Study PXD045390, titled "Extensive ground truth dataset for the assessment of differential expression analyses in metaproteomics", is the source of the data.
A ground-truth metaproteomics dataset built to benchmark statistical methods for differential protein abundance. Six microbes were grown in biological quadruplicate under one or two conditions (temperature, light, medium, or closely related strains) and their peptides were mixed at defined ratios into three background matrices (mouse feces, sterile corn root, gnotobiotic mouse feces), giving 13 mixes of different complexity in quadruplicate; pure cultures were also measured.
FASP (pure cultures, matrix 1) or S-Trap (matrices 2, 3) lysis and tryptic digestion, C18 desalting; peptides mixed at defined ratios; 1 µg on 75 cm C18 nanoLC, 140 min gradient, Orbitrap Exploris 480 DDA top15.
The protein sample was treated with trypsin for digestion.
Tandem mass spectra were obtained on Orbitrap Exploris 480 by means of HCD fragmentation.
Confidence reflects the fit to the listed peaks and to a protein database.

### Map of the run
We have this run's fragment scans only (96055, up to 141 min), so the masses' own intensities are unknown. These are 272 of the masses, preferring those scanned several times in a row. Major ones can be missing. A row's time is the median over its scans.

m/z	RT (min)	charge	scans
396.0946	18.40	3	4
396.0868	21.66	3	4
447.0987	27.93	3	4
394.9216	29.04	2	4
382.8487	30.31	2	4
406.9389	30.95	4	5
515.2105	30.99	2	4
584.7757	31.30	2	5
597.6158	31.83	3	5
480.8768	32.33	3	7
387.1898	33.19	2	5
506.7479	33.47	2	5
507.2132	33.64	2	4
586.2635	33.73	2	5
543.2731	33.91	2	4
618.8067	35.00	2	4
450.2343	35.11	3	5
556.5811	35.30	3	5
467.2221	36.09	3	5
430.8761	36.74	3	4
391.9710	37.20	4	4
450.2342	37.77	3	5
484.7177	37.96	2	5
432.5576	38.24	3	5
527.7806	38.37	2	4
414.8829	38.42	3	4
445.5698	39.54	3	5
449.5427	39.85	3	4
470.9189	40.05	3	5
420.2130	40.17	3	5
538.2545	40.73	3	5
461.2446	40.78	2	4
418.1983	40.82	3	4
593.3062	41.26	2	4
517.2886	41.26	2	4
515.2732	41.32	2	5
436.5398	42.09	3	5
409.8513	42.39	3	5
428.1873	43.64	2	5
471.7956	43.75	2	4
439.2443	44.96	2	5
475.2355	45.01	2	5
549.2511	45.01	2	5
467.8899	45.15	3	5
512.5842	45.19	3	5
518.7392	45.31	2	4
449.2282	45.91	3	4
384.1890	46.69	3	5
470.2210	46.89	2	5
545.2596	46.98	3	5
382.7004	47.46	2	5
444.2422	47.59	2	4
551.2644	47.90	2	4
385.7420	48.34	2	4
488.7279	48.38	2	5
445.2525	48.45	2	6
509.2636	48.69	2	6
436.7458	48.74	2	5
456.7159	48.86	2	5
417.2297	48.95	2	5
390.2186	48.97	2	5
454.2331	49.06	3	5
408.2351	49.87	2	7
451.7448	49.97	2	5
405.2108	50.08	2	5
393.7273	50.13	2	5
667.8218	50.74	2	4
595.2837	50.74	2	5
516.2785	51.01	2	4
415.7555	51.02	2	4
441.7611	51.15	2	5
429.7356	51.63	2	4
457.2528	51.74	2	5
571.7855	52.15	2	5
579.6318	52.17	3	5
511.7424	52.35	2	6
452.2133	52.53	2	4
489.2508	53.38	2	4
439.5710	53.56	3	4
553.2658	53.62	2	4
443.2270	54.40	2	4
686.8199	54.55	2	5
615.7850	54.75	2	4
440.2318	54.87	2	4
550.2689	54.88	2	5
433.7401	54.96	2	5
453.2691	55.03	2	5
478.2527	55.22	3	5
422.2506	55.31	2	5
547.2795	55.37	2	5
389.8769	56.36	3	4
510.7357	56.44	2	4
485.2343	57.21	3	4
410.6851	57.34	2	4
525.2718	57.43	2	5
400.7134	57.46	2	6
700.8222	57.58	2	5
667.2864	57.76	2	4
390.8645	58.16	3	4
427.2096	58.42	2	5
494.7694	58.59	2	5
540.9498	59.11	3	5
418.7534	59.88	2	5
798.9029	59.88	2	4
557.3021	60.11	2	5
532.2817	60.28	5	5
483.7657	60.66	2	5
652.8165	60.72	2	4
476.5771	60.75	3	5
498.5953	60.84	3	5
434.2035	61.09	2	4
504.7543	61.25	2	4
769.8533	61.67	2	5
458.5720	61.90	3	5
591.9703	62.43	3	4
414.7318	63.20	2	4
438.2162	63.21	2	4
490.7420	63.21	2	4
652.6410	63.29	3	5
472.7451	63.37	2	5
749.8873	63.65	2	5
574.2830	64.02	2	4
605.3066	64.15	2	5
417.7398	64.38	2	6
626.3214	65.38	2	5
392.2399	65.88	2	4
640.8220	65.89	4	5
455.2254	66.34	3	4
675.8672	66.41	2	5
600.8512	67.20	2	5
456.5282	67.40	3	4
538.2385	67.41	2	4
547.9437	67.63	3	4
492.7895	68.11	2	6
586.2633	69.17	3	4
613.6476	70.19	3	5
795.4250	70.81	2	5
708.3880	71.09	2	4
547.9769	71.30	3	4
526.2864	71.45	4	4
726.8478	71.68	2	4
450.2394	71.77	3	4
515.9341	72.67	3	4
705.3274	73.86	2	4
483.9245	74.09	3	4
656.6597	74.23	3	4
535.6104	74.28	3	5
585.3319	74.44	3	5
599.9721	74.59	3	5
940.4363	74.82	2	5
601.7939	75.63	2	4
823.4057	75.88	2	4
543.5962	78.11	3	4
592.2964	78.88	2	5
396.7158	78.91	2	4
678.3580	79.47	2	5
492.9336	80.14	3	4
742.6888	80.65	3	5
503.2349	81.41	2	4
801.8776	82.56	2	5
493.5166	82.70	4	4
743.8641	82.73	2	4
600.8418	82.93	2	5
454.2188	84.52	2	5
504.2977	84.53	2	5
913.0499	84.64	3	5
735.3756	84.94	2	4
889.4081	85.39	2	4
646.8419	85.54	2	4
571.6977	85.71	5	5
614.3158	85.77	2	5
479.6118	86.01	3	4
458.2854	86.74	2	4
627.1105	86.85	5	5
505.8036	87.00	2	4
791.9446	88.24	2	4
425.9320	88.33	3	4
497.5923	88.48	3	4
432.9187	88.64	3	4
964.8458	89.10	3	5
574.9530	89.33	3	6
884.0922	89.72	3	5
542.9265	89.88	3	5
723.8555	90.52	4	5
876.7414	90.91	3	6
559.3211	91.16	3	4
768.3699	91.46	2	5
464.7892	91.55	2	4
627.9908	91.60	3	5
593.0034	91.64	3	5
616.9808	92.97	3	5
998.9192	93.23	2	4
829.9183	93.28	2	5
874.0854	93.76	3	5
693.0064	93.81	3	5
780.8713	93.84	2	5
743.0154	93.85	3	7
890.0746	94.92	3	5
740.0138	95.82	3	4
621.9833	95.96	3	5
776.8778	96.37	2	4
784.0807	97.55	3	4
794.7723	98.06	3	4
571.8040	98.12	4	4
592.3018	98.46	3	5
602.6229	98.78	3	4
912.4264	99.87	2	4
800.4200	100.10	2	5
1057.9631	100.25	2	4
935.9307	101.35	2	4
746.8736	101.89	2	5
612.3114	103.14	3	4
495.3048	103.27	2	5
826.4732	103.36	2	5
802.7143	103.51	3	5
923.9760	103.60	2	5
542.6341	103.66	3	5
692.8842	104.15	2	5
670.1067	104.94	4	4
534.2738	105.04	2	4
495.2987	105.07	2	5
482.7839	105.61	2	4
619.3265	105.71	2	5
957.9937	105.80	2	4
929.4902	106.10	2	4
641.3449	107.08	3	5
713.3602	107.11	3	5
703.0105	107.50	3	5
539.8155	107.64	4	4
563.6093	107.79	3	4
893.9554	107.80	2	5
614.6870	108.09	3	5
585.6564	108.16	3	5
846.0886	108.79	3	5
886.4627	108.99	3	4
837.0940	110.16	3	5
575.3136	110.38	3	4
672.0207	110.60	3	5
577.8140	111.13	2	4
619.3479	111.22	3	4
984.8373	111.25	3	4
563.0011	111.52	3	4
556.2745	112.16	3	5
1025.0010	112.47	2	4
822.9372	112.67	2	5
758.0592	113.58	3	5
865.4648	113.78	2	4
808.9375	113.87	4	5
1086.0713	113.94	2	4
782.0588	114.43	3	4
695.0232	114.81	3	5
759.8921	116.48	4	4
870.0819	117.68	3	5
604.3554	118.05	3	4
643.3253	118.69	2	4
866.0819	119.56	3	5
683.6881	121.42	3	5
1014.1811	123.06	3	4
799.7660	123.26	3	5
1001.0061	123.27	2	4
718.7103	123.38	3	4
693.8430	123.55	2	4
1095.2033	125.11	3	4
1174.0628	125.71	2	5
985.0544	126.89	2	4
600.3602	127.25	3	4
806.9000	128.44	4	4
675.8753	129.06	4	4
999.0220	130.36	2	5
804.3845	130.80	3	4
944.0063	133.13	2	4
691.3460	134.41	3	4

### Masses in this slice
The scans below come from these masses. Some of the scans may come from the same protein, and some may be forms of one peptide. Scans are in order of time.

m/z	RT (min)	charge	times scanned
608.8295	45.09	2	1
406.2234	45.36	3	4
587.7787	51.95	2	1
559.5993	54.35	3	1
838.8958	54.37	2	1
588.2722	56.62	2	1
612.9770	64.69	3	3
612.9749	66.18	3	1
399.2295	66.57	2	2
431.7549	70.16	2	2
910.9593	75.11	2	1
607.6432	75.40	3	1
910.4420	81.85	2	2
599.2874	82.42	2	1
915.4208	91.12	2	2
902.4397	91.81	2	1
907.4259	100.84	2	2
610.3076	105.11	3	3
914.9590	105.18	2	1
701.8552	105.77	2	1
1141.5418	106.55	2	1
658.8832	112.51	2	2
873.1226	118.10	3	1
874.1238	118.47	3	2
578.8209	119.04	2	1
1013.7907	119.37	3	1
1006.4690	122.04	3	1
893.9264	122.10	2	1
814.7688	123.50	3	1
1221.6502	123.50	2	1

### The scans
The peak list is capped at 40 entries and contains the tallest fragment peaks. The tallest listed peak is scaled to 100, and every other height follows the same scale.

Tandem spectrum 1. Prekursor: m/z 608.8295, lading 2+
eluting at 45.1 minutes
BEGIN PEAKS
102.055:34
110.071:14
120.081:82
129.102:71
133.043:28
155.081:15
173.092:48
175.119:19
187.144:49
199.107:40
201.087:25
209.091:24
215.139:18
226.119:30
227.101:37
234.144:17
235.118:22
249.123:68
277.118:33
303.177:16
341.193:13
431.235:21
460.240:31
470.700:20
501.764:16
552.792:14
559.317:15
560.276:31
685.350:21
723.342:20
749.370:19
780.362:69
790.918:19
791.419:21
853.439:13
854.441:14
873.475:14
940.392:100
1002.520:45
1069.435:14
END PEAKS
Suggested sequence: TIEDAKGDVIR (confidence 90%)
Fragment ions: 102.055 (imm E), 175.119 (y1), 187.144 (a2), 215.139 (b2), 501.764 (y9^2), 559.317 (y5), 873.475 (y8), 1002.520 (y9)
Probable co-eluting peptide: FEC[+57.0215]GYEQGAR, charge 2, m/z 608.76; its peaks: 277.118 (b2), 303.177 (y3), 431.235 (y4), 560.276 (y5), 723.342 (y6), 780.362 (y7), 940.392 (y8), 1069.435 (y9)

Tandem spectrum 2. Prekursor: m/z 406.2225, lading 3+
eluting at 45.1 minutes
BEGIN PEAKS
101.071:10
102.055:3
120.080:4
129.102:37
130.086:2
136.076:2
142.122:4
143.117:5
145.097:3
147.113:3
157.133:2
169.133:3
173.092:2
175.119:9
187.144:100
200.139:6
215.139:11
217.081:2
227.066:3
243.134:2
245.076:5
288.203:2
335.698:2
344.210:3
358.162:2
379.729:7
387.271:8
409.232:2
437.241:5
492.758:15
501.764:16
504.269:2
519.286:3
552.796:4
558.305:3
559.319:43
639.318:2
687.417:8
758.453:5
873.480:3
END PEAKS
Same neutral mass as scan 1, in a different charge state and at about the same time. Shared peaks include that scan's b2, y1, y5, y8 and y9^2.
Suggested sequence: TIEDAKGDVIR (confidence 99%)
Fragment ions: 102.055 (imm E), 175.119 (y1), 187.144 (a2), 200.139 (internal AK), 215.139 (b2), 217.081 (internal ED-28), 227.066 (internal ED-18), 243.134 (internal IE), 245.076 (internal ED), 288.203 (y2), 335.698 (y6-17^2), 344.210 (y6^2), 358.162 (internal IED), 379.729 (y7^2), 387.271 (y3), 437.241 (y8^2), 492.758 (y9-18^2), 501.764 (y9^2), 558.305 (y10^2), 559.319 (y5), 687.417 (y6), 758.453 (y7), 873.480 (y8)

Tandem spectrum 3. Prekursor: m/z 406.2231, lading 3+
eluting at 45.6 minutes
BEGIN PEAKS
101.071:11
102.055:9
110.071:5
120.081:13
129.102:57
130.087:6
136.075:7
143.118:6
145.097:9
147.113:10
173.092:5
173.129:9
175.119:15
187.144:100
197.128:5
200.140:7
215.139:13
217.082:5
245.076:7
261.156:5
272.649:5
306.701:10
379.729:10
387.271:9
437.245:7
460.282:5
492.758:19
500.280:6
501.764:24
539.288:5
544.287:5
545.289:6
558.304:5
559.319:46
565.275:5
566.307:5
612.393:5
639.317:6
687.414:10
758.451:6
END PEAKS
The same precursor as scan 2 and at about the same time. Shared peaks include that scan's y3, y5, y6, y7, y7^2, y8^2, y9^2 and y10^2.
Suggested sequence: TIEDAKGDVIR (confidence 99%)
Fragment ions: 102.055 (imm E), 175.119 (y1), 187.144 (a2), 197.128 (b2-18), 200.140 (internal AK), 215.139 (b2), 217.082 (internal ED-28), 245.076 (internal ED), 379.729 (y7^2), 387.271 (y3), 437.245 (y8^2), 492.758 (y9-18^2), 501.764 (y9^2), 558.304 (y10^2), 559.319 (y5), 687.414 (y6), 758.451 (y7)

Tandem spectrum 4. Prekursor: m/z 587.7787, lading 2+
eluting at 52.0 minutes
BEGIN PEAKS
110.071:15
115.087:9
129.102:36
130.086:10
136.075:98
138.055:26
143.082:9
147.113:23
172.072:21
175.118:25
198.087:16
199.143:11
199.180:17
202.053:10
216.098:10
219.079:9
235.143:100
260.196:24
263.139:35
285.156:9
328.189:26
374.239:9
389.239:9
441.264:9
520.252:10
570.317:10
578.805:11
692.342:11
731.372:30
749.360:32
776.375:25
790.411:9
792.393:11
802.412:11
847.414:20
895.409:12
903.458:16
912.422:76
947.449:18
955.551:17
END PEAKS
Suggested sequence: YVYGTAAMNGK (confidence 99%)
Fragment ions: 115.087 (internal AA-28), 129.102 (y1-18), 130.086 (y1-17), 136.075 (imm Y), 143.082 (internal AA), 147.113 (y1), 172.072 (internal NG), 235.143 (a2), 263.139 (b2), 520.252 (y5), 692.342 (y7), 749.360 (y8), 912.422 (y9)

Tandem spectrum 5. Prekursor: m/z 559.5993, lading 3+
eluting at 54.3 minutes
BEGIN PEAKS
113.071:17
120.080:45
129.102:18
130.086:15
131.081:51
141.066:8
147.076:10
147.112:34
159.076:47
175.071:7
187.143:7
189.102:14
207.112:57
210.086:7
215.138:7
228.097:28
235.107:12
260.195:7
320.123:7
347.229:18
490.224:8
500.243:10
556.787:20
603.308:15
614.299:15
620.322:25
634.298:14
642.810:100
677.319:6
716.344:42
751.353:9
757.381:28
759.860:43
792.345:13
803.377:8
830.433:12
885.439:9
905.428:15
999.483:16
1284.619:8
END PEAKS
Suggested sequence: ASSFGDLNQHGTDSIK (confidence 99%)
Fragment ions: 120.080 (imm F), 129.102 (y1-18), 130.086 (y1-17), 131.081 (a2), 141.066 (b2-18), 147.076 (internal SS-28), 147.112 (y1), 159.076 (b2), 175.071 (internal SS), 207.112 (internal SF-28), 228.097 (b3-18), 235.107 (internal SF), 260.195 (y2), 320.123 (internal FGD), 347.229 (y3), 500.243 (y9^2), 556.787 (y10^2), 614.299 (y11^2), 620.322 (y6), 634.298 (y12-17^2), 642.810 (y12^2), 716.344 (y13^2), 751.353 (y14-17^2), 757.381 (y7), 759.860 (y14^2), 792.345 (b8), 803.377 (y15^2), 885.439 (y8), 999.483 (y9), 1284.619 (y12)

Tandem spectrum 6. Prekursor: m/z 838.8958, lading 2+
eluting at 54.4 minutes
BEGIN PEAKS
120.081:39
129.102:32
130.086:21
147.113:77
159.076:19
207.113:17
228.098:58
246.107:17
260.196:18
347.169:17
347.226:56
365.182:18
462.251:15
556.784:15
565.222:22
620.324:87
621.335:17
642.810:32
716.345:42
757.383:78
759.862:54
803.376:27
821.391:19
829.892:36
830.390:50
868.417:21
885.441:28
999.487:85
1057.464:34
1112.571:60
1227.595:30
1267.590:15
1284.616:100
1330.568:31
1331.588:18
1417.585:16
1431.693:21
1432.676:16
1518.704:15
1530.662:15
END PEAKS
The same neutral mass as scan 5, in a different charge state and at about the same time. Recurring here: that scan's y8, y9, y10^2, y12, y12^2, y13^2, y14^2 and y15^2.
Suggested sequence: ASSFGDLNQHGTDSIK (confidence 99%)
Fragment ions: 120.081 (imm F), 129.102 (y1-18), 130.086 (y1-17), 147.113 (y1), 159.076 (b2), 228.098 (b3-18), 246.107 (b3), 260.196 (y2), 347.226 (y3), 462.251 (y4), 556.784 (y10^2), 565.222 (b6), 620.324 (y6), 642.810 (y12^2), 716.345 (y13^2), 757.383 (y7), 759.862 (y14^2), 803.376 (y15^2), 829.892 (precursor-18^2), 830.390 (precursor-17^2), 868.417 (y8-17), 885.441 (y8), 999.487 (y9), 1057.464 (b10), 1112.571 (y10), 1227.595 (y11), 1267.590 (y12-17), 1284.616 (y12), 1330.568 (b13), 1417.585 (b14), 1431.693 (y13), 1518.704 (y14), 1530.662 (b15)

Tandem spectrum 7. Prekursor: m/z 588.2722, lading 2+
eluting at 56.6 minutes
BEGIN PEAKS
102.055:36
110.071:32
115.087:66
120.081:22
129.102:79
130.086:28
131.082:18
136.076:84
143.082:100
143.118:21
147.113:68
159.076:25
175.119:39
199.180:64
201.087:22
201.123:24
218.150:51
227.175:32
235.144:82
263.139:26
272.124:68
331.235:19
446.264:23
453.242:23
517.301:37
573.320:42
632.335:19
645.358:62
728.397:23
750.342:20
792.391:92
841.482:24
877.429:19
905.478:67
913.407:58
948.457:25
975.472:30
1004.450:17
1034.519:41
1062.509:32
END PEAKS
Suggested sequence: YVYGTAAMN[+0.9840]GK (confidence 45%)
Fragment ions: 129.102 (y1-18), 130.086 (y1-17), 136.076 (imm Y), 147.113 (y1), 235.144 (a2), 263.139 (b2), 750.342 (y8), 913.407 (y9)

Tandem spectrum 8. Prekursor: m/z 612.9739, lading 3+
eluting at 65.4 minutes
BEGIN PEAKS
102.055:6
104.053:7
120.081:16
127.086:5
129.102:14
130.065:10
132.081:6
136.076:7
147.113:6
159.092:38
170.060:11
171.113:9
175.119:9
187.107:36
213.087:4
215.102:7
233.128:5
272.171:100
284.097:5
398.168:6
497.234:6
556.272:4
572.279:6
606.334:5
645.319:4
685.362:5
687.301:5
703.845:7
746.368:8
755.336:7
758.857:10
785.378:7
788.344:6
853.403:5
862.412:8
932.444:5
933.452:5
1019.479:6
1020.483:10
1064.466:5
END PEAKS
Suggested sequence: IGPYTDDKADM[+15.9949]GPLVTK (confidence 90%)
Fragment ions: 104.053 (imm M), 129.102 (y1-18), 136.076 (imm Y), 147.113 (y1), 171.113 (b2), 556.272 (y15^3), 703.845 (y13^2), 785.378 (y14^2), 853.403 (y16-18^2), 862.412 (y16^2)

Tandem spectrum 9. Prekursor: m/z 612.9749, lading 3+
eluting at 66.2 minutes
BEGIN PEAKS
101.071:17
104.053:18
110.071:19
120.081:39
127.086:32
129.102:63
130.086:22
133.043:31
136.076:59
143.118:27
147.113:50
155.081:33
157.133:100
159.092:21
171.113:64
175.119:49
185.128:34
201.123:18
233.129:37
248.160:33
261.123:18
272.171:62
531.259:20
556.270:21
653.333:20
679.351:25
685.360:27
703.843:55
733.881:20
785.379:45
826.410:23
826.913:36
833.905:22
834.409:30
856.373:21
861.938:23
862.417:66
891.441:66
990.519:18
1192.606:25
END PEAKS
The same precursor as scan 8. Recurring here: that scan's b2, y1, y13^2, y14^2, y15^3 and y16^2.
Suggested sequence: IGPYTDDKADM[+15.9949]GPLVTK (confidence 90%)
Fragment ions: 104.053 (imm M), 129.102 (y1-18), 130.086 (y1-17), 136.076 (imm Y), 143.118 (a2), 147.113 (y1), 171.113 (b2), 248.160 (y2), 556.270 (y15^3), 703.843 (y13^2), 785.379 (y14^2), 833.905 (y15^2), 834.409 (y15^2 iso1), 862.417 (y16^2)

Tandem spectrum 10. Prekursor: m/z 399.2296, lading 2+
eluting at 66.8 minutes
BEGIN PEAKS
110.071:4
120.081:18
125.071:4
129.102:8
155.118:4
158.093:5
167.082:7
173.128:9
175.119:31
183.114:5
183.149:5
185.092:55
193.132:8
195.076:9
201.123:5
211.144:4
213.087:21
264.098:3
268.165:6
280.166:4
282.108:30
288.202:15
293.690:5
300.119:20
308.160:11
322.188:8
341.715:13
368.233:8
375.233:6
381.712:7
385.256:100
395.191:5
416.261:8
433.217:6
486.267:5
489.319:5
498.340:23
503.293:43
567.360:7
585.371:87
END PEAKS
Suggested sequence: DPSLPIR (confidence 90%); else DPSLPLR (confidence 10%)
Fragment ions for the leading candidate: 158.093 (y1-17), 173.128 (internal SL-28), 175.119 (y1), 183.114 (internal SL-18), 183.149 (internal LP-28), 185.092 (a2), 195.076 (b2-18), 201.123 (internal SL), 211.144 (internal LP), 213.087 (b2), 282.108 (b3-18), 288.202 (y2), 300.119 (b3), 341.715 (y6^2), 368.233 (y3-17), 385.256 (y3), 395.191 (b4-18), 498.340 (y4), 567.360 (y5-18), 585.371 (y5)

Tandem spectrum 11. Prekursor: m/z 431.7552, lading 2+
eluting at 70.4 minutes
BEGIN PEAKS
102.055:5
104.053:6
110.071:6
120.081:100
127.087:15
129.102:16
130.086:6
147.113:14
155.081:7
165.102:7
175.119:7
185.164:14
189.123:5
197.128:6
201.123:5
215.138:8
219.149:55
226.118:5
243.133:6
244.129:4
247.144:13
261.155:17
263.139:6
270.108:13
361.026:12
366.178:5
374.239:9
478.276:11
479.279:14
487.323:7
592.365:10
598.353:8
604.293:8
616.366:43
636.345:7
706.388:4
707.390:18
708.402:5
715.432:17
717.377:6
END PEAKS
Suggested sequence: FVELLNK (confidence 98%)
Fragment ions: 102.055 (imm E), 120.081 (imm F), 129.102 (y1-18), 130.086 (y1-17), 147.113 (y1), 215.138 (internal EL-28), 219.149 (a2), 243.133 (internal EL), 244.129 (y2-17), 247.144 (b2), 261.155 (y2), 374.239 (y3), 487.323 (y4), 598.353 (y5-18), 616.366 (y5), 715.432 (y6)

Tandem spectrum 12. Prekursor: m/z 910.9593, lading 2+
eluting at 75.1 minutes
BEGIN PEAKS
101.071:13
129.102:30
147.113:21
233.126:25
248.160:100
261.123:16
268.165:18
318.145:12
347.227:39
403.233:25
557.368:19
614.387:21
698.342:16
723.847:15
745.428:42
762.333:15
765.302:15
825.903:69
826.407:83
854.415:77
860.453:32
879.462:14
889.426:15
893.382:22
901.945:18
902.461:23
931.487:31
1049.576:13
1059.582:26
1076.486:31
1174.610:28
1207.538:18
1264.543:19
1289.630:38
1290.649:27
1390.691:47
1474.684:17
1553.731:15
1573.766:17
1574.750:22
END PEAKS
Against scan 9, the neutral mass is about 16.00 Da lighter. Shared peaks include that scan's y1 and y2. Moved by the same mass, divided by the ion's charge: that scan's y15^2 to 825.903, y16^2 to 854.415.
Suggested sequence: IGPYTDDKADMGPLVTK (confidence 99%)
Fragment ions: 129.102 (y1-18), 147.113 (y1), 233.126 (internal PY-28), 248.160 (y2), 261.123 (internal PY), 268.165 (b3), 318.145 (internal GPY), 347.227 (y3), 557.368 (y5), 614.387 (y6), 745.428 (y7), 762.333 (b7), 825.903 (y15^2), 826.407 (y15^2 iso1), 854.415 (y16^2), 860.453 (y8), 901.945 (precursor-18^2), 931.487 (y9), 1059.582 (y10), 1076.486 (b10), 1174.610 (y11), 1207.538 (b11), 1264.543 (b12), 1289.630 (y12), 1390.691 (y13), 1474.684 (b14), 1553.731 (y14), 1573.766 (b15)

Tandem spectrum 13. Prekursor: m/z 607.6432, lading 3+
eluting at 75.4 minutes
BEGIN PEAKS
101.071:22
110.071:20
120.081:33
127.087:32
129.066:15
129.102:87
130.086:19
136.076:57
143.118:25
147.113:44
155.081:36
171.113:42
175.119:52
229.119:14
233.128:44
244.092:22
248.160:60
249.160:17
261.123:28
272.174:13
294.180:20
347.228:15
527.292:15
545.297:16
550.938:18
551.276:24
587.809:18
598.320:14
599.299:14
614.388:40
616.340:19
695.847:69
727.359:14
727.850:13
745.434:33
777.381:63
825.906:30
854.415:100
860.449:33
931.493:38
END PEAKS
The same neutral mass as scan 12, at another charge and at about the same time. Shared peaks include scan 12's y2, y3, y6, y7, y8, y9, y15^2 and y16^2.
Suggested sequence: IGPYTDDKADMGPLVTK (confidence 99%)
Fragment ions: 127.087 (internal GP-28), 129.102 (y1-18), 130.086 (y1-17), 136.076 (imm Y), 143.118 (a2), 147.113 (y1), 155.081 (internal GP), 171.113 (b2), 233.128 (internal PY-28), 248.160 (y2), 261.123 (internal PY), 347.228 (y3), 550.938 (y15^3), 551.276 (y15^3 iso1), 587.809 (y11^2), 614.388 (y6), 695.847 (y13^2), 745.434 (y7), 777.381 (y14^2), 825.906 (y15^2), 854.415 (y16^2), 860.449 (y8), 931.493 (y9)

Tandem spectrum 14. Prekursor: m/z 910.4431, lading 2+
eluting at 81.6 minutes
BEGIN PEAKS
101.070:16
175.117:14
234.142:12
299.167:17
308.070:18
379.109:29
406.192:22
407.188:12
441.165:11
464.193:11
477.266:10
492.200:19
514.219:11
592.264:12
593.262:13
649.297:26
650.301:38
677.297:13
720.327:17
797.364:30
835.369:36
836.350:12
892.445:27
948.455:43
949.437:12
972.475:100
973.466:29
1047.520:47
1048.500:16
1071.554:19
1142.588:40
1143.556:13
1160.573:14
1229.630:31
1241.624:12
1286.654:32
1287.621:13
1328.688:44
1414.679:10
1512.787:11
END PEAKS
Suggested sequence: C[+57.0215]M[+15.9949]AISVAVPVGEETANR (confidence 90%)
Fragment ions: 175.117 (y1), 308.070 (b2), 379.109 (b3), 492.200 (b4), 972.475 (y9), 1071.554 (y10), 1142.588 (y11), 1241.624 (y12), 1328.688 (y13), 1512.787 (y15)

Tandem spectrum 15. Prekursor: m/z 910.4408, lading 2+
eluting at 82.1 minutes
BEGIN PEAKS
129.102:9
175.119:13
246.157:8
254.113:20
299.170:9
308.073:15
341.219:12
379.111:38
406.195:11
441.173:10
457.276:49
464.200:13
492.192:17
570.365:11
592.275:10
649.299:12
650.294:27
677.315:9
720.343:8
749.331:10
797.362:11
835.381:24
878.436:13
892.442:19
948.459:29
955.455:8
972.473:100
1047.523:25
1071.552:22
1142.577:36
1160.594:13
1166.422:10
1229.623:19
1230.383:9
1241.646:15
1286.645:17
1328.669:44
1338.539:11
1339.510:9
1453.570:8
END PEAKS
Same precursor as scan 14 and at about the same time. Shared peaks include scan 14's b3, b4, y1, y9, y10, y11, y12 and y13.
Suggested sequence: C[+57.0215]M[+15.9949]AISVAVPVGEETANR (confidence 99%)
Fragment ions: 175.119 (y1), 308.073 (b2), 379.111 (b3), 464.200 (a4), 492.192 (b4), 749.331 (b7), 878.436 (precursor-64^2), 955.455 (y9-17), 972.473 (y9), 1071.552 (y10), 1142.577 (y11), 1241.646 (y12), 1328.669 (y13)

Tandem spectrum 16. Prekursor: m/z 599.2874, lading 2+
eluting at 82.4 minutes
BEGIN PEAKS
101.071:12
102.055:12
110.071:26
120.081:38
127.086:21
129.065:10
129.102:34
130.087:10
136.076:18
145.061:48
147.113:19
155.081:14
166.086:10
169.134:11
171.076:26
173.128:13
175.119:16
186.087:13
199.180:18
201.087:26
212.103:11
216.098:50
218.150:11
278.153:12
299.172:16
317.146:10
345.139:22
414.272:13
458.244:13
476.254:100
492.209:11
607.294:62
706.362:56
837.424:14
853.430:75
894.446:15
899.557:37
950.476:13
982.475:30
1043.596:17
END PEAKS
Suggested sequence: SGAEFVMPTMK (confidence 99%)
Fragment ions: 101.071 (internal GA-28), 102.055 (imm E), 120.081 (imm F), 129.065 (internal GA), 129.102 (y1-18), 130.087 (y1-17), 145.061 (b2), 147.113 (y1), 201.087 (internal AE), 216.098 (b3), 278.153 (y2), 317.146 (a4), 345.139 (b4), 458.244 (y4-18), 476.254 (y4), 492.209 (b5), 607.294 (y5), 706.362 (y6), 853.430 (y7), 982.475 (y8)

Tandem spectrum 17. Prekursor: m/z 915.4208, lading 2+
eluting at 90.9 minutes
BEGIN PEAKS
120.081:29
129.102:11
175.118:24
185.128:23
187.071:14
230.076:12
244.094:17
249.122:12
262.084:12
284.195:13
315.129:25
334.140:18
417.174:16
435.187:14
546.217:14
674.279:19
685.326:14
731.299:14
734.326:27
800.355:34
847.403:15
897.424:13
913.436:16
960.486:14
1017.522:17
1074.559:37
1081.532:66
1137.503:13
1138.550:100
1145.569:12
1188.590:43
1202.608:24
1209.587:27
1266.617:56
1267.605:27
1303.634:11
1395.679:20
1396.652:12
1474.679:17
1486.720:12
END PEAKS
Suggested sequence: GEFTEGAGPAIDM[+15.9949]YSIR (confidence 99%)
Fragment ions: 120.081 (imm F), 175.118 (y1), 187.071 (b2), 249.122 (internal FT), 315.129 (internal EGAG), 334.140 (b3), 417.174 (b4-18), 435.187 (b4), 546.217 (b5-18), 674.279 (b7-18), 685.326 (y5), 731.299 (b8-18), 800.355 (y6), 913.436 (y7), 1074.559 (y10-64), 1081.532 (y9), 1138.550 (y10), 1202.608 (y12-64), 1209.587 (y11), 1266.617 (y12)
Probable co-eluting peptide: LAVAGDNPMLLSEQDAGK, charge 2, m/z 914.96; its peaks: 185.128 (b2), 284.195 (b3), 734.326 (y7), 1188.590 (y11), 1474.679 (y14)

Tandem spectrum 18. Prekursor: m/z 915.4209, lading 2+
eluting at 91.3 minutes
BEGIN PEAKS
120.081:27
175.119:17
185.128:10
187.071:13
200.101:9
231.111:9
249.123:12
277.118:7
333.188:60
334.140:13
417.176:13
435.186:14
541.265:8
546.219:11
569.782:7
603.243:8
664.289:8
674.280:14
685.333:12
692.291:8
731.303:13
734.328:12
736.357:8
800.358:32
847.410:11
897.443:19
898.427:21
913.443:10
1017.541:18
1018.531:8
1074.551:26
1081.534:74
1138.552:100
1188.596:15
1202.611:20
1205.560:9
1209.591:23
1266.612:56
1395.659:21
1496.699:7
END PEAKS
Same precursor as scan 17 and at about the same time. The peaks in common include that scan's y1, y5, y6, y7, y9, y10, y11 and y12.
Suggested sequence: GEFTEGAGPAIDM[+15.9949]YSIR (confidence 99%)
Fragment ions: 120.081 (imm F), 175.119 (y1), 185.128 (internal AI), 187.071 (b2), 231.111 (internal FT-18), 249.123 (internal FT), 277.118 (internal EF), 334.140 (b3), 417.176 (b4-18), 435.186 (b4), 541.265 (y9^2), 546.219 (b5-18), 569.782 (y10^2), 603.243 (b6-18), 664.289 (a7), 674.280 (b7-18), 685.333 (y5), 692.291 (b7), 731.303 (b8-18), 736.357 (y6-64), 800.358 (y6), 913.443 (y7), 1017.541 (y9-64), 1074.551 (y10-64), 1081.534 (y9), 1138.552 (y10), 1202.611 (y12-64), 1209.591 (y11), 1266.612 (y12), 1395.659 (y13), 1496.699 (y14)

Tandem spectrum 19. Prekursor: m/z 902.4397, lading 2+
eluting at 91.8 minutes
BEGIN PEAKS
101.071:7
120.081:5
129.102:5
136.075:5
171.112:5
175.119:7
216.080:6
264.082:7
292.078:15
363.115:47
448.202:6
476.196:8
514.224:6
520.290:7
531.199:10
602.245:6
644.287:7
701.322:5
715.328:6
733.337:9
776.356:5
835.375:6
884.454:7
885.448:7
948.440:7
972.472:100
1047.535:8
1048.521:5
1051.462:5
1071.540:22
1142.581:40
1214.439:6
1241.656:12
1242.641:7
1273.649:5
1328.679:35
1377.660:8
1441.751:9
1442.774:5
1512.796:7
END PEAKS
Compared with scan 15, this peptide measures about 16.00 Da lighter. Recurring here: that scan's y1, y9, y10, y11, y12 and y13. Moved by the same mass: that scan's b2 to 292.078, b3 to 363.115, b4 to 476.196, b7 to 733.337.
Suggested sequence: C[+57.0215]MAISVAVPVGEETANR (confidence 99%)
Fragment ions: 171.112 (internal VA), 175.119 (y1), 264.082 (a2), 292.078 (b2), 363.115 (b3), 448.202 (a4), 476.196 (b4), 644.287 (b6-18), 701.322 (y6-18), 715.328 (b7-18), 733.337 (b7), 776.356 (y7), 972.472 (y9), 1071.540 (y10), 1142.581 (y11), 1241.656 (y12), 1328.679 (y13), 1441.751 (y14), 1512.796 (y15)

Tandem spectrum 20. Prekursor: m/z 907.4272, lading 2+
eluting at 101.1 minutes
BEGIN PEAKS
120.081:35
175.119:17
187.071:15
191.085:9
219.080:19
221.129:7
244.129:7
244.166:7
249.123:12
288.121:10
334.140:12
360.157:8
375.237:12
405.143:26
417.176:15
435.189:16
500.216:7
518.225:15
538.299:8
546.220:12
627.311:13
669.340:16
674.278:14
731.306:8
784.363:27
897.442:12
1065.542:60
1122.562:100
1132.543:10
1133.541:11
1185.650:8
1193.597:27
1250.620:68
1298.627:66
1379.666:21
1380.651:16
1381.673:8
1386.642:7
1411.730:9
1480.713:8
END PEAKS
Against scan 17, this peptide measures about 15.99 Da lighter. Recurring here: scan 17's b2, b3, b4 and y1. Moved by the same mass: scan 17's y5 to 669.340, y6 to 784.363, y9 to 1065.542, y10 to 1122.562, y11 to 1193.597.
Suggested sequence: GEFTEGAGPAIDMYSIR (confidence 99%)
Fragment ions: 120.081 (imm F), 175.119 (y1), 187.071 (b2), 221.129 (internal FT-28), 249.123 (internal FT), 288.121 (internal TEG), 334.140 (b3), 360.157 (internal IDM), 375.237 (y3), 417.176 (b4-18), 435.189 (b4), 538.299 (y4), 546.220 (b5-18), 669.340 (y5), 674.278 (b7-18), 731.306 (b8-18), 784.363 (y6), 1065.542 (y9), 1122.562 (y10), 1193.597 (y11), 1250.620 (y12), 1379.666 (y13), 1480.713 (y14)

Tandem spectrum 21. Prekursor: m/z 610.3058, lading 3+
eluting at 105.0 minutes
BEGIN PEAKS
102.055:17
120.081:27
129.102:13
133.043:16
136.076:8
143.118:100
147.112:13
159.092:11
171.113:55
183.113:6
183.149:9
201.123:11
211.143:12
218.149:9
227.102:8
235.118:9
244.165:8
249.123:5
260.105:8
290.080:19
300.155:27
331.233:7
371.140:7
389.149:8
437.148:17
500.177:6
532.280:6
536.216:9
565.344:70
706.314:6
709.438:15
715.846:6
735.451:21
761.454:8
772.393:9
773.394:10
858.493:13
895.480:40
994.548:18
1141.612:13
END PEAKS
Suggested sequence: GLEVC[+57.0215]EFVC[+57.0215]GIPHLAK (confidence 99%)
Fragment ions: 102.055 (imm E), 120.081 (imm F), 129.102 (y1-18), 133.043 (imm C(cam)), 143.118 (a2), 147.112 (y1), 171.113 (b2), 183.149 (internal IP-28), 201.123 (y2-17), 211.143 (internal IP), 218.149 (y2), 235.118 (internal PH), 260.105 (internal VC[+57.0215]), 290.080 (internal C[+57.0215]E), 300.155 (b3), 331.233 (y3), 371.140 (internal EVC[+57.0215]-18), 389.149 (internal EVC[+57.0215]), 437.148 (internal C[+57.0215]EF), 536.216 (internal VC[+57.0215]EF), 565.344 (y5), 715.846 (y12^2), 735.451 (y7), 895.480 (y8), 994.548 (y9), 1141.612 (y10)

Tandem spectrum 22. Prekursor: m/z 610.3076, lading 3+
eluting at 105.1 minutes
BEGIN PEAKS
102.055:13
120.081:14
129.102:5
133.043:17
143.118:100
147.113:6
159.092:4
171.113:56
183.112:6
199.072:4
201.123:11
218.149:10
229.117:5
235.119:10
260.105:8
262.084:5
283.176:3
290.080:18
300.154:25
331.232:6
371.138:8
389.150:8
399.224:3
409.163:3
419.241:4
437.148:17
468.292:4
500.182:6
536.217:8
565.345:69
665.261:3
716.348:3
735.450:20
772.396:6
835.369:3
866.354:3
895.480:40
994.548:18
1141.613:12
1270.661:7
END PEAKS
Same precursor as scan 21 and at about the same time. The peaks in common include that scan's y1, y2, y3, y5, y7, y8, y9 and y10.
Suggested sequence: GLEVC[+57.0215]EFVC[+57.0215]GIPHLAK (confidence 99%)
Fragment ions: 102.055 (imm E), 120.081 (imm F), 129.102 (y1-18), 133.043 (imm C(cam)), 143.118 (a2), 147.113 (y1), 171.113 (b2), 201.123 (y2-17), 218.149 (y2), 229.117 (internal EV), 235.119 (internal PH), 260.105 (internal VC[+57.0215]), 262.084 (internal C[+57.0215]E-28), 283.176 (y5^2), 290.080 (internal C[+57.0215]E), 300.154 (b3), 331.232 (y3), 371.138 (internal EVC[+57.0215]-18), 389.150 (internal EVC[+57.0215]), 399.224 (b4), 419.241 (internal PHLA), 437.148 (internal C[+57.0215]EF), 468.292 (y4), 536.217 (internal VC[+57.0215]EF), 565.345 (y5), 735.450 (y7), 835.369 (b7), 895.480 (y8), 994.548 (y9), 1141.613 (y10), 1270.661 (y11)

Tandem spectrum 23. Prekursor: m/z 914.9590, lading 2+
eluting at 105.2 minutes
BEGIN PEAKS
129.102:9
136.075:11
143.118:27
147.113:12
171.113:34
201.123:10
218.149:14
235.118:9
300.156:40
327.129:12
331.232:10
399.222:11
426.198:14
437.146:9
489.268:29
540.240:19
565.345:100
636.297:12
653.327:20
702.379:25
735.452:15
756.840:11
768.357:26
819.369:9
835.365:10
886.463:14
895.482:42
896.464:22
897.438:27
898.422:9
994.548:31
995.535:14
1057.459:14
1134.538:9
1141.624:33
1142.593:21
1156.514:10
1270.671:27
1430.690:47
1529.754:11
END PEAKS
The same neutral mass as scan 22, at another charge and at about the same time. The peaks in common include scan 22's y2, y3, y5, y7, y8, y9, y10 and y11.
Suggested sequence: GLEVC[+57.0215]EFVC[+57.0215]GIPHLAK (confidence 99%)
Fragment ions: 129.102 (y1-18), 143.118 (a2), 147.113 (y1), 171.113 (b2), 201.123 (y2-17), 218.149 (y2), 235.118 (internal PH), 300.156 (b3), 331.232 (y3), 399.222 (b4), 437.146 (internal C[+57.0215]EF), 489.268 (y9-17^2), 565.345 (y5), 735.452 (y7), 835.365 (b7), 895.482 (y8), 994.548 (y9), 1141.624 (y10), 1270.671 (y11), 1430.690 (y12), 1529.754 (y13)

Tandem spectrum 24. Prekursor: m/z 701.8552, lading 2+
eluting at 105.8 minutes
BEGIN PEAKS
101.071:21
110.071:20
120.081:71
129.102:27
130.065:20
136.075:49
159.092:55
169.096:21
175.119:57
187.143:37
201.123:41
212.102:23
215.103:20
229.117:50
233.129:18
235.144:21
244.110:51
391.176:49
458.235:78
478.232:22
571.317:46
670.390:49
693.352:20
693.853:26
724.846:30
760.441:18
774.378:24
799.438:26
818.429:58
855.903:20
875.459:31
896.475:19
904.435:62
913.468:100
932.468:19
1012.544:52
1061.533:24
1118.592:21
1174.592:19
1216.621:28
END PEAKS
Suggested sequence: WGFVNEVLPADR (confidence 99%)
Fragment ions: 120.081 (imm F), 159.092 (imm W), 169.096 (internal PA), 175.119 (y1), 201.123 (internal EV-28), 229.117 (internal EV), 244.110 (b2), 391.176 (b3), 458.235 (y4), 571.317 (y5), 670.390 (y6), 693.352 (precursor-17^2), 693.853 (precursor-17^2 iso1), 799.438 (y7), 913.468 (y8), 1012.544 (y9), 1216.621 (y11)

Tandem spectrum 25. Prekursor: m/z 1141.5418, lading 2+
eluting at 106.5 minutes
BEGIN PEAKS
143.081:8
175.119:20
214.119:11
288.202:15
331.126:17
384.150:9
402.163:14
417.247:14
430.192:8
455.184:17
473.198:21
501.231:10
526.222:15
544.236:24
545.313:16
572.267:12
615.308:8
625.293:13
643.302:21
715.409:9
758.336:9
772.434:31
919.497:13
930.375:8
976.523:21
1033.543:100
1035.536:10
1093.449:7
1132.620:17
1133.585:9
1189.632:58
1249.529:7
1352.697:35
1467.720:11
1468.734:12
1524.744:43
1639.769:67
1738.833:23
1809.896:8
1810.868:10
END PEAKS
Suggested sequence: AAASGDAVDGDYGVGGFGGLQELR (confidence 99%)
Fragment ions: 143.081 (b2), 175.119 (y1), 214.119 (b3), 288.202 (y2), 331.126 (internal ASGD), 417.247 (y3), 455.184 (b6-18), 473.198 (b6), 526.222 (b7-18), 544.236 (b7), 545.313 (y4), 615.308 (a8), 625.293 (b8-18), 643.302 (b8), 715.409 (y6), 758.336 (b9), 772.434 (y7), 919.497 (y8), 930.375 (b11), 976.523 (y9), 1033.543 (y10), 1093.449 (b12), 1132.620 (y11), 1189.632 (y12), 1249.529 (b14), 1352.697 (y13), 1467.720 (y14), 1468.734 (y14 iso1), 1524.744 (y15), 1639.769 (y16), 1738.833 (y17), 1809.896 (y18)

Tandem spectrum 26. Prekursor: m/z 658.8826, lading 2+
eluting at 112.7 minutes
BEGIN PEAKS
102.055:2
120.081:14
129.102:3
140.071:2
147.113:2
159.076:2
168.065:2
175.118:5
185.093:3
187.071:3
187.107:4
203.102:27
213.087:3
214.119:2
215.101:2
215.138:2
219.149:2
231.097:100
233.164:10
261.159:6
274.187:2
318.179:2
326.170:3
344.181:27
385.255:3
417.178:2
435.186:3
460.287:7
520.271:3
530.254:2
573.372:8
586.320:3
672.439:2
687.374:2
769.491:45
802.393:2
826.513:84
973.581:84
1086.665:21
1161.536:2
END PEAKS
Suggested sequence: TEIFGPVLSVVR (confidence 99%)
Fragment ions: 102.055 (imm E), 120.081 (imm F), 175.118 (y1), 187.107 (internal SV), 203.102 (a2), 213.087 (b2-18), 231.097 (b2), 233.164 (internal IF-28), 261.159 (internal IF), 274.187 (y2), 318.179 (internal IFG), 326.170 (b3-18), 344.181 (b3), 460.287 (y4), 573.372 (y5), 672.439 (y6), 769.491 (y7), 826.513 (y8), 973.581 (y9), 1086.665 (y10)

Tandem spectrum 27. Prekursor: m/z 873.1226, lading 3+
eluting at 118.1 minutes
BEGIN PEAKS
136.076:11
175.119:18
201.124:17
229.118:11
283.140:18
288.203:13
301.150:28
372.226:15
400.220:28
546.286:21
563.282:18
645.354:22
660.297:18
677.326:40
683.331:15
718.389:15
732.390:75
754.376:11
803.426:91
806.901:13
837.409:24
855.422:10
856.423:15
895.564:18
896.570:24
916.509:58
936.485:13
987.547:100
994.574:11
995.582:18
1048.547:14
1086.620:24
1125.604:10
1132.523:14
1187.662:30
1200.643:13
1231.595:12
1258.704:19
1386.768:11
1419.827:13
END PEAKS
Suggested sequence: VSNVYNPATGEVQATVALASVEELR (confidence 99%)
Fragment ions: 136.076 (imm Y), 175.119 (y1), 201.124 (internal TV), 229.118 (internal EV), 283.140 (b3-18), 288.203 (y2), 301.150 (b3), 372.226 (a4), 400.220 (b4), 546.286 (y4), 563.282 (b5), 645.354 (y5), 660.297 (b6-17), 677.326 (b6), 732.390 (y6), 803.426 (y7), 916.509 (y8), 987.547 (y9), 1086.620 (y10), 1132.523 (b11), 1187.662 (y11), 1231.595 (b12), 1258.704 (y12), 1386.768 (y13)

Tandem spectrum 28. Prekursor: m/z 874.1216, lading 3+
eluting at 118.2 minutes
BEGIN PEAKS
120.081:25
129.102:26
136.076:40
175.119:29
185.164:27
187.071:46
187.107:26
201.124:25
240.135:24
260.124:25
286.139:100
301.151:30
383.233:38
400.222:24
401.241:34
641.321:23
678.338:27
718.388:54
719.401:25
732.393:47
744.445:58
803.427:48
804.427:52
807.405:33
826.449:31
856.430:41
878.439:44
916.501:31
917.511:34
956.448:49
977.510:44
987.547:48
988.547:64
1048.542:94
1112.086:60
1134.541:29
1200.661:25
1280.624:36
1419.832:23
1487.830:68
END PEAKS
Suggested sequence: VSNVYNPATGEVQATVALASVEELR at M+3 (confidence 75%); else VSNVYN[+0.9840]PATGEVQATVALASVEELR at M+2 (confidence 10%); else VSNVYNPATGEVQ[+0.9840]ATVALASVEELR at M+2 (confidence 5%)
Fragment ions for the leading candidate: 136.076 (imm Y), 175.119 (y1), 187.107 (b2), 286.139 (internal GEV), 301.151 (b3), 400.222 (b4), 732.393 (y6), 803.427 (y7), 804.427 (y7 iso1), 916.501 (y8), 917.511 (y8 iso1), 987.547 (y9), 988.547 (y9 iso1)

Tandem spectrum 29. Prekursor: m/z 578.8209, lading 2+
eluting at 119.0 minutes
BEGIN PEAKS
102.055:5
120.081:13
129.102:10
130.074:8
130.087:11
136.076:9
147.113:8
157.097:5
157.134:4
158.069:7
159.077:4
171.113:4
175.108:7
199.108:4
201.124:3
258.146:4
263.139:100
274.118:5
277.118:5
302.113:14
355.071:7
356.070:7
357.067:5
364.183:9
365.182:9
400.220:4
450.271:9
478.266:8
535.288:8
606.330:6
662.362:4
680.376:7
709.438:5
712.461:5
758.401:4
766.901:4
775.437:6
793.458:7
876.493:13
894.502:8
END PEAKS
Suggested sequence: QPVGIGAGITPF (confidence 85%)
Fragment ions: 120.081 (imm F), 129.102 (internal VG-28), 157.097 (internal VG), 171.113 (internal GI), 199.108 (internal TP), 263.139 (y2), 364.183 (y3), 365.182 (b4-17), 478.266 (b5-17), 535.288 (b6-17), 606.330 (b7-17), 662.362 (y7), 680.376 (b8), 775.437 (y8), 793.458 (b9), 876.493 (b10-18), 894.502 (b10)

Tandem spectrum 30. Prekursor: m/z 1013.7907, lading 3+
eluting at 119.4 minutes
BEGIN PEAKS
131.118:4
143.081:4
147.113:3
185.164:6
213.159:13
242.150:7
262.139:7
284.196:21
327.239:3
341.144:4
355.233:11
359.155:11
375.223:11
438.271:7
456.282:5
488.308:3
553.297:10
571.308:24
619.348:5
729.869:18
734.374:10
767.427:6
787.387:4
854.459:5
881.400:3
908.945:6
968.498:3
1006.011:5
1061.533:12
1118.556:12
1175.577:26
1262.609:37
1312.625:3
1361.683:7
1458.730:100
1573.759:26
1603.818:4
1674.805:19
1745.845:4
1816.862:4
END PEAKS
Suggested sequence: LQGYEDGYFVGGC[+57.0215]LFDHVTPDMDIYK (confidence 60%)
Fragment ions: 147.113 (y1), 242.150 (b2), 881.400 (y7)

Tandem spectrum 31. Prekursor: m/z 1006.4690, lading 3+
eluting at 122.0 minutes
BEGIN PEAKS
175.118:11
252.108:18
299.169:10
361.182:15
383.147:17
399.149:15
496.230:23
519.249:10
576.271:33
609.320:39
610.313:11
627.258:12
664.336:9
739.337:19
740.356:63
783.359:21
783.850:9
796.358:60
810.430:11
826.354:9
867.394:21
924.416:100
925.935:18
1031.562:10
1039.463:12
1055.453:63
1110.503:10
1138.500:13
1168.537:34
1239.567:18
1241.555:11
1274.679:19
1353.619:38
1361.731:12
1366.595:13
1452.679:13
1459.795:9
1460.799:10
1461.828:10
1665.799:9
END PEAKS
Suggested sequence: NHMIIMPDADLDQAVNALMGAGYGSAGER (confidence 99%)
Fragment ions: 175.118 (y1), 252.108 (b2), 299.169 (internal QAV), 361.182 (y3), 383.147 (b3), 399.149 (internal PDAD), 496.230 (b4), 519.249 (y5), 576.271 (y6), 609.320 (b5), 627.258 (internal PDADLD), 739.337 (y7), 740.356 (b6), 783.359 (b14^2), 796.358 (y8), 867.394 (y9), 924.416 (y10), 1055.453 (y11), 1110.503 (a10), 1138.500 (b10), 1168.537 (y12), 1239.567 (y13), 1241.555 (b24-17^2), 1353.619 (y14), 1366.595 (b12), 1452.679 (y15)

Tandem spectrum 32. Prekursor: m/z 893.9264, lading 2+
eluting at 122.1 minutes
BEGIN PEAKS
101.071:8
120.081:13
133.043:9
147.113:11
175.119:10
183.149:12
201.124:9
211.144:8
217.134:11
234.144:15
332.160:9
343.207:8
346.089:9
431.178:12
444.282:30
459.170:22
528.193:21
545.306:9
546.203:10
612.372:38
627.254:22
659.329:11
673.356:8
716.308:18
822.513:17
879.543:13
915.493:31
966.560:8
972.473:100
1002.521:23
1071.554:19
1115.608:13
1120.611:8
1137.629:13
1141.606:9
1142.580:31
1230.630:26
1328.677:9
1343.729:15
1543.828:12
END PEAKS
Suggested sequence: C[+39.9949]MAISVAVPVGEETANR (confidence 40%)
Fragment ions: 175.119 (y1), 346.089 (b3), 431.178 (a4), 459.170 (b4), 528.193 (b5-18), 546.203 (b5), 716.308 (b7), 972.473 (y9), 1142.580 (y11), 1328.677 (y13)

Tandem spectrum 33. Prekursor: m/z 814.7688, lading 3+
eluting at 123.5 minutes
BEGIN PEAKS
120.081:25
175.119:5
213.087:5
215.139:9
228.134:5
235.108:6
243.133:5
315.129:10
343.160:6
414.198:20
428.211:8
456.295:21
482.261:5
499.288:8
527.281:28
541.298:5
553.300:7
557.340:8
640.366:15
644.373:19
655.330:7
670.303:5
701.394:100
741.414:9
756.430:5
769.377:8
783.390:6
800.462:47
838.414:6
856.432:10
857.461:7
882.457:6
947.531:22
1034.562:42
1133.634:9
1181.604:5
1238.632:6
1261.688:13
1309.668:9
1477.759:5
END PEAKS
Suggested sequence: GAVDAILTDPDIGAVSFVGSTPIAR (confidence 99%)
Fragment ions: 120.081 (imm F), 175.119 (y1), 213.087 (internal DP), 215.139 (internal LT), 228.134 (b3), 235.108 (internal SF), 343.160 (b4), 414.198 (b5), 456.295 (y4), 499.288 (a6), 527.281 (b6), 553.300 (internal PDIGAV), 557.340 (y5), 640.366 (b7), 644.373 (y6), 701.394 (y7), 741.414 (b8), 800.462 (y8), 856.432 (b9), 947.531 (y9), 1034.562 (y10), 1133.634 (y11), 1181.604 (b12), 1238.632 (b13), 1261.688 (y13), 1309.668 (b14), 1477.759 (b16-18)

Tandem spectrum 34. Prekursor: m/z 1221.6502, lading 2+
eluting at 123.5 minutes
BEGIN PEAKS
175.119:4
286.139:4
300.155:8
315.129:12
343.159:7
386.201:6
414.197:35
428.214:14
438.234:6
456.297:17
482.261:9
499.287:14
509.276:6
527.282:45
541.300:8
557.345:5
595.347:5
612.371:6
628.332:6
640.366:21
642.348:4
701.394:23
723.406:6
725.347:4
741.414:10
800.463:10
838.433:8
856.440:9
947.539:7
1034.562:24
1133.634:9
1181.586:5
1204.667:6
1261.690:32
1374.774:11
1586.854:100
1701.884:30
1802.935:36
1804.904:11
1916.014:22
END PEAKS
The same neutral mass as scan 33, in a different charge state and at about the same time. Recurring here: scan 33's y4, y5, y7, y8, y9, y10, y11 and y13.
Suggested sequence: GAVDAILTDPDIGAVSFVGSTPIAR (confidence 99%)
Fragment ions: 175.119 (y1), 286.139 (internal AVD), 300.155 (internal DAI), 343.159 (b4), 386.201 (a5), 414.197 (b5), 456.297 (y4), 499.287 (a6), 509.276 (b6-18), 527.282 (b6), 557.345 (y5), 612.371 (a7), 640.366 (b7), 701.394 (y7), 723.406 (b8-18), 741.414 (b8), 800.463 (y8), 838.433 (b9-18), 856.440 (b9), 947.539 (y9), 1034.562 (y10), 1133.634 (y11), 1204.667 (y12), 1261.690 (y13), 1374.774 (y14), 1586.854 (y16), 1701.884 (y17), 1802.935 (y18), 1916.014 (y19)

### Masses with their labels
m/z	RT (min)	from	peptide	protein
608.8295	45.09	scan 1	TIEDAKGDVIR	iolA
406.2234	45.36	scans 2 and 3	TIEDAKGDVIR	iolA
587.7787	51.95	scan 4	YVYGTAAMNGK	iolA
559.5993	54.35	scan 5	ASSFGDLNQHGTDSIK	iolA
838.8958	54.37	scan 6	ASSFGDLNQHGTDSIK	iolA
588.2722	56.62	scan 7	YVYGTAAMN[+0.9840]GK (only a guess)	iolA, if the peptide is right
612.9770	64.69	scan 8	IGPYTDDKADM[+15.9949]GPLVTK	iolA
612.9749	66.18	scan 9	IGPYTDDKADM[+15.9949]GPLVTK	iolA
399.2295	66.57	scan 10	DPSLPIR	iolA
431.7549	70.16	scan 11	FVELLNK	iolA
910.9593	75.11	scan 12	IGPYTDDKADMGPLVTK	iolA
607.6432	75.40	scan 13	IGPYTDDKADMGPLVTK	iolA
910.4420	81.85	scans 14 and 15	C[+57.0215]M[+15.9949]AISVAVPVGEETANR	iolA
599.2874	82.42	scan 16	SGAEFVMPTMK	iolA
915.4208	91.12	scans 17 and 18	GEFTEGAGPAIDM[+15.9949]YSIR	iolA
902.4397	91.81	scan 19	C[+57.0215]MAISVAVPVGEETANR	iolA
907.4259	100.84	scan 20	GEFTEGAGPAIDMYSIR	iolA
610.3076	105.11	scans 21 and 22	GLEVC[+57.0215]EFVC[+57.0215]GIPHLAK	iolA
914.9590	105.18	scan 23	GLEVC[+57.0215]EFVC[+57.0215]GIPHLAK	iolA
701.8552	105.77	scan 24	WGFVNEVLPADR	Enoyl-CoA dehydratase (Q1M7C8)
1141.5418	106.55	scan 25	AAASGDAVDGDYGVGGFGGLQELR	Enoyl-CoA dehydratase (Q1M7C8)
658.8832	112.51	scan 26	TEIFGPVLSVVR	iolA
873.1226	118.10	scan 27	VSNVYNPATGEVQATVALASVEELR	iolA
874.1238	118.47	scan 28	VSNVYNPATGEVQATVALASVEELR at M+3 (uncertain)	iolA
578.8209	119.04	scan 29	QPVGIGAGITPF	iolA
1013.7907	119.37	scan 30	LQGYEDGYFVGGC[+57.0215]LFDHVTPDMDIYK (uncertain)	iolA, if the peptide is right
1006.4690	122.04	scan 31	NHMIIMPDADLDQAVNALMGAGYGSAGER	iolA
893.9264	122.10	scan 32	C[+39.9949]MAISVAVPVGEETANR (only a guess)	iolA, if the peptide is right
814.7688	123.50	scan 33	GAVDAILTDPDIGAVSFVGSTPIAR	iolA
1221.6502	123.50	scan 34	GAVDAILTDPDIGAVSFVGSTPIAR	iolA

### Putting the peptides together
- Scans 1, 2, 3, 4, 5, 6, 8, 9, 10, 11, 12, 13, 14, 15, 16, 17, 18, 19, 20, 21, 22, 23, 26, 27, 28, 29, 31, 33 and 34: 15 peptides of methylmalonate-semialdehyde dehydrogenase (CoA acylating) (iolA, Q1ML83, Rhizobium johnstonii). These scans cover residues 20-44, 72-78, 94-149, 178-184, 207-242, 252-297, 311-327, 382-393, 455-470 and 488-498 of its 498 residues. Scans 7, 30 and 32 may belong here too.
- Scans 24 and 25: 2 peptides of Enoyl-CoA dehydratase (pRL100378, Q1M7C8, Rhizobium johnstonii). These scans cover residues 68-91 and 172-183 of its 260 residues.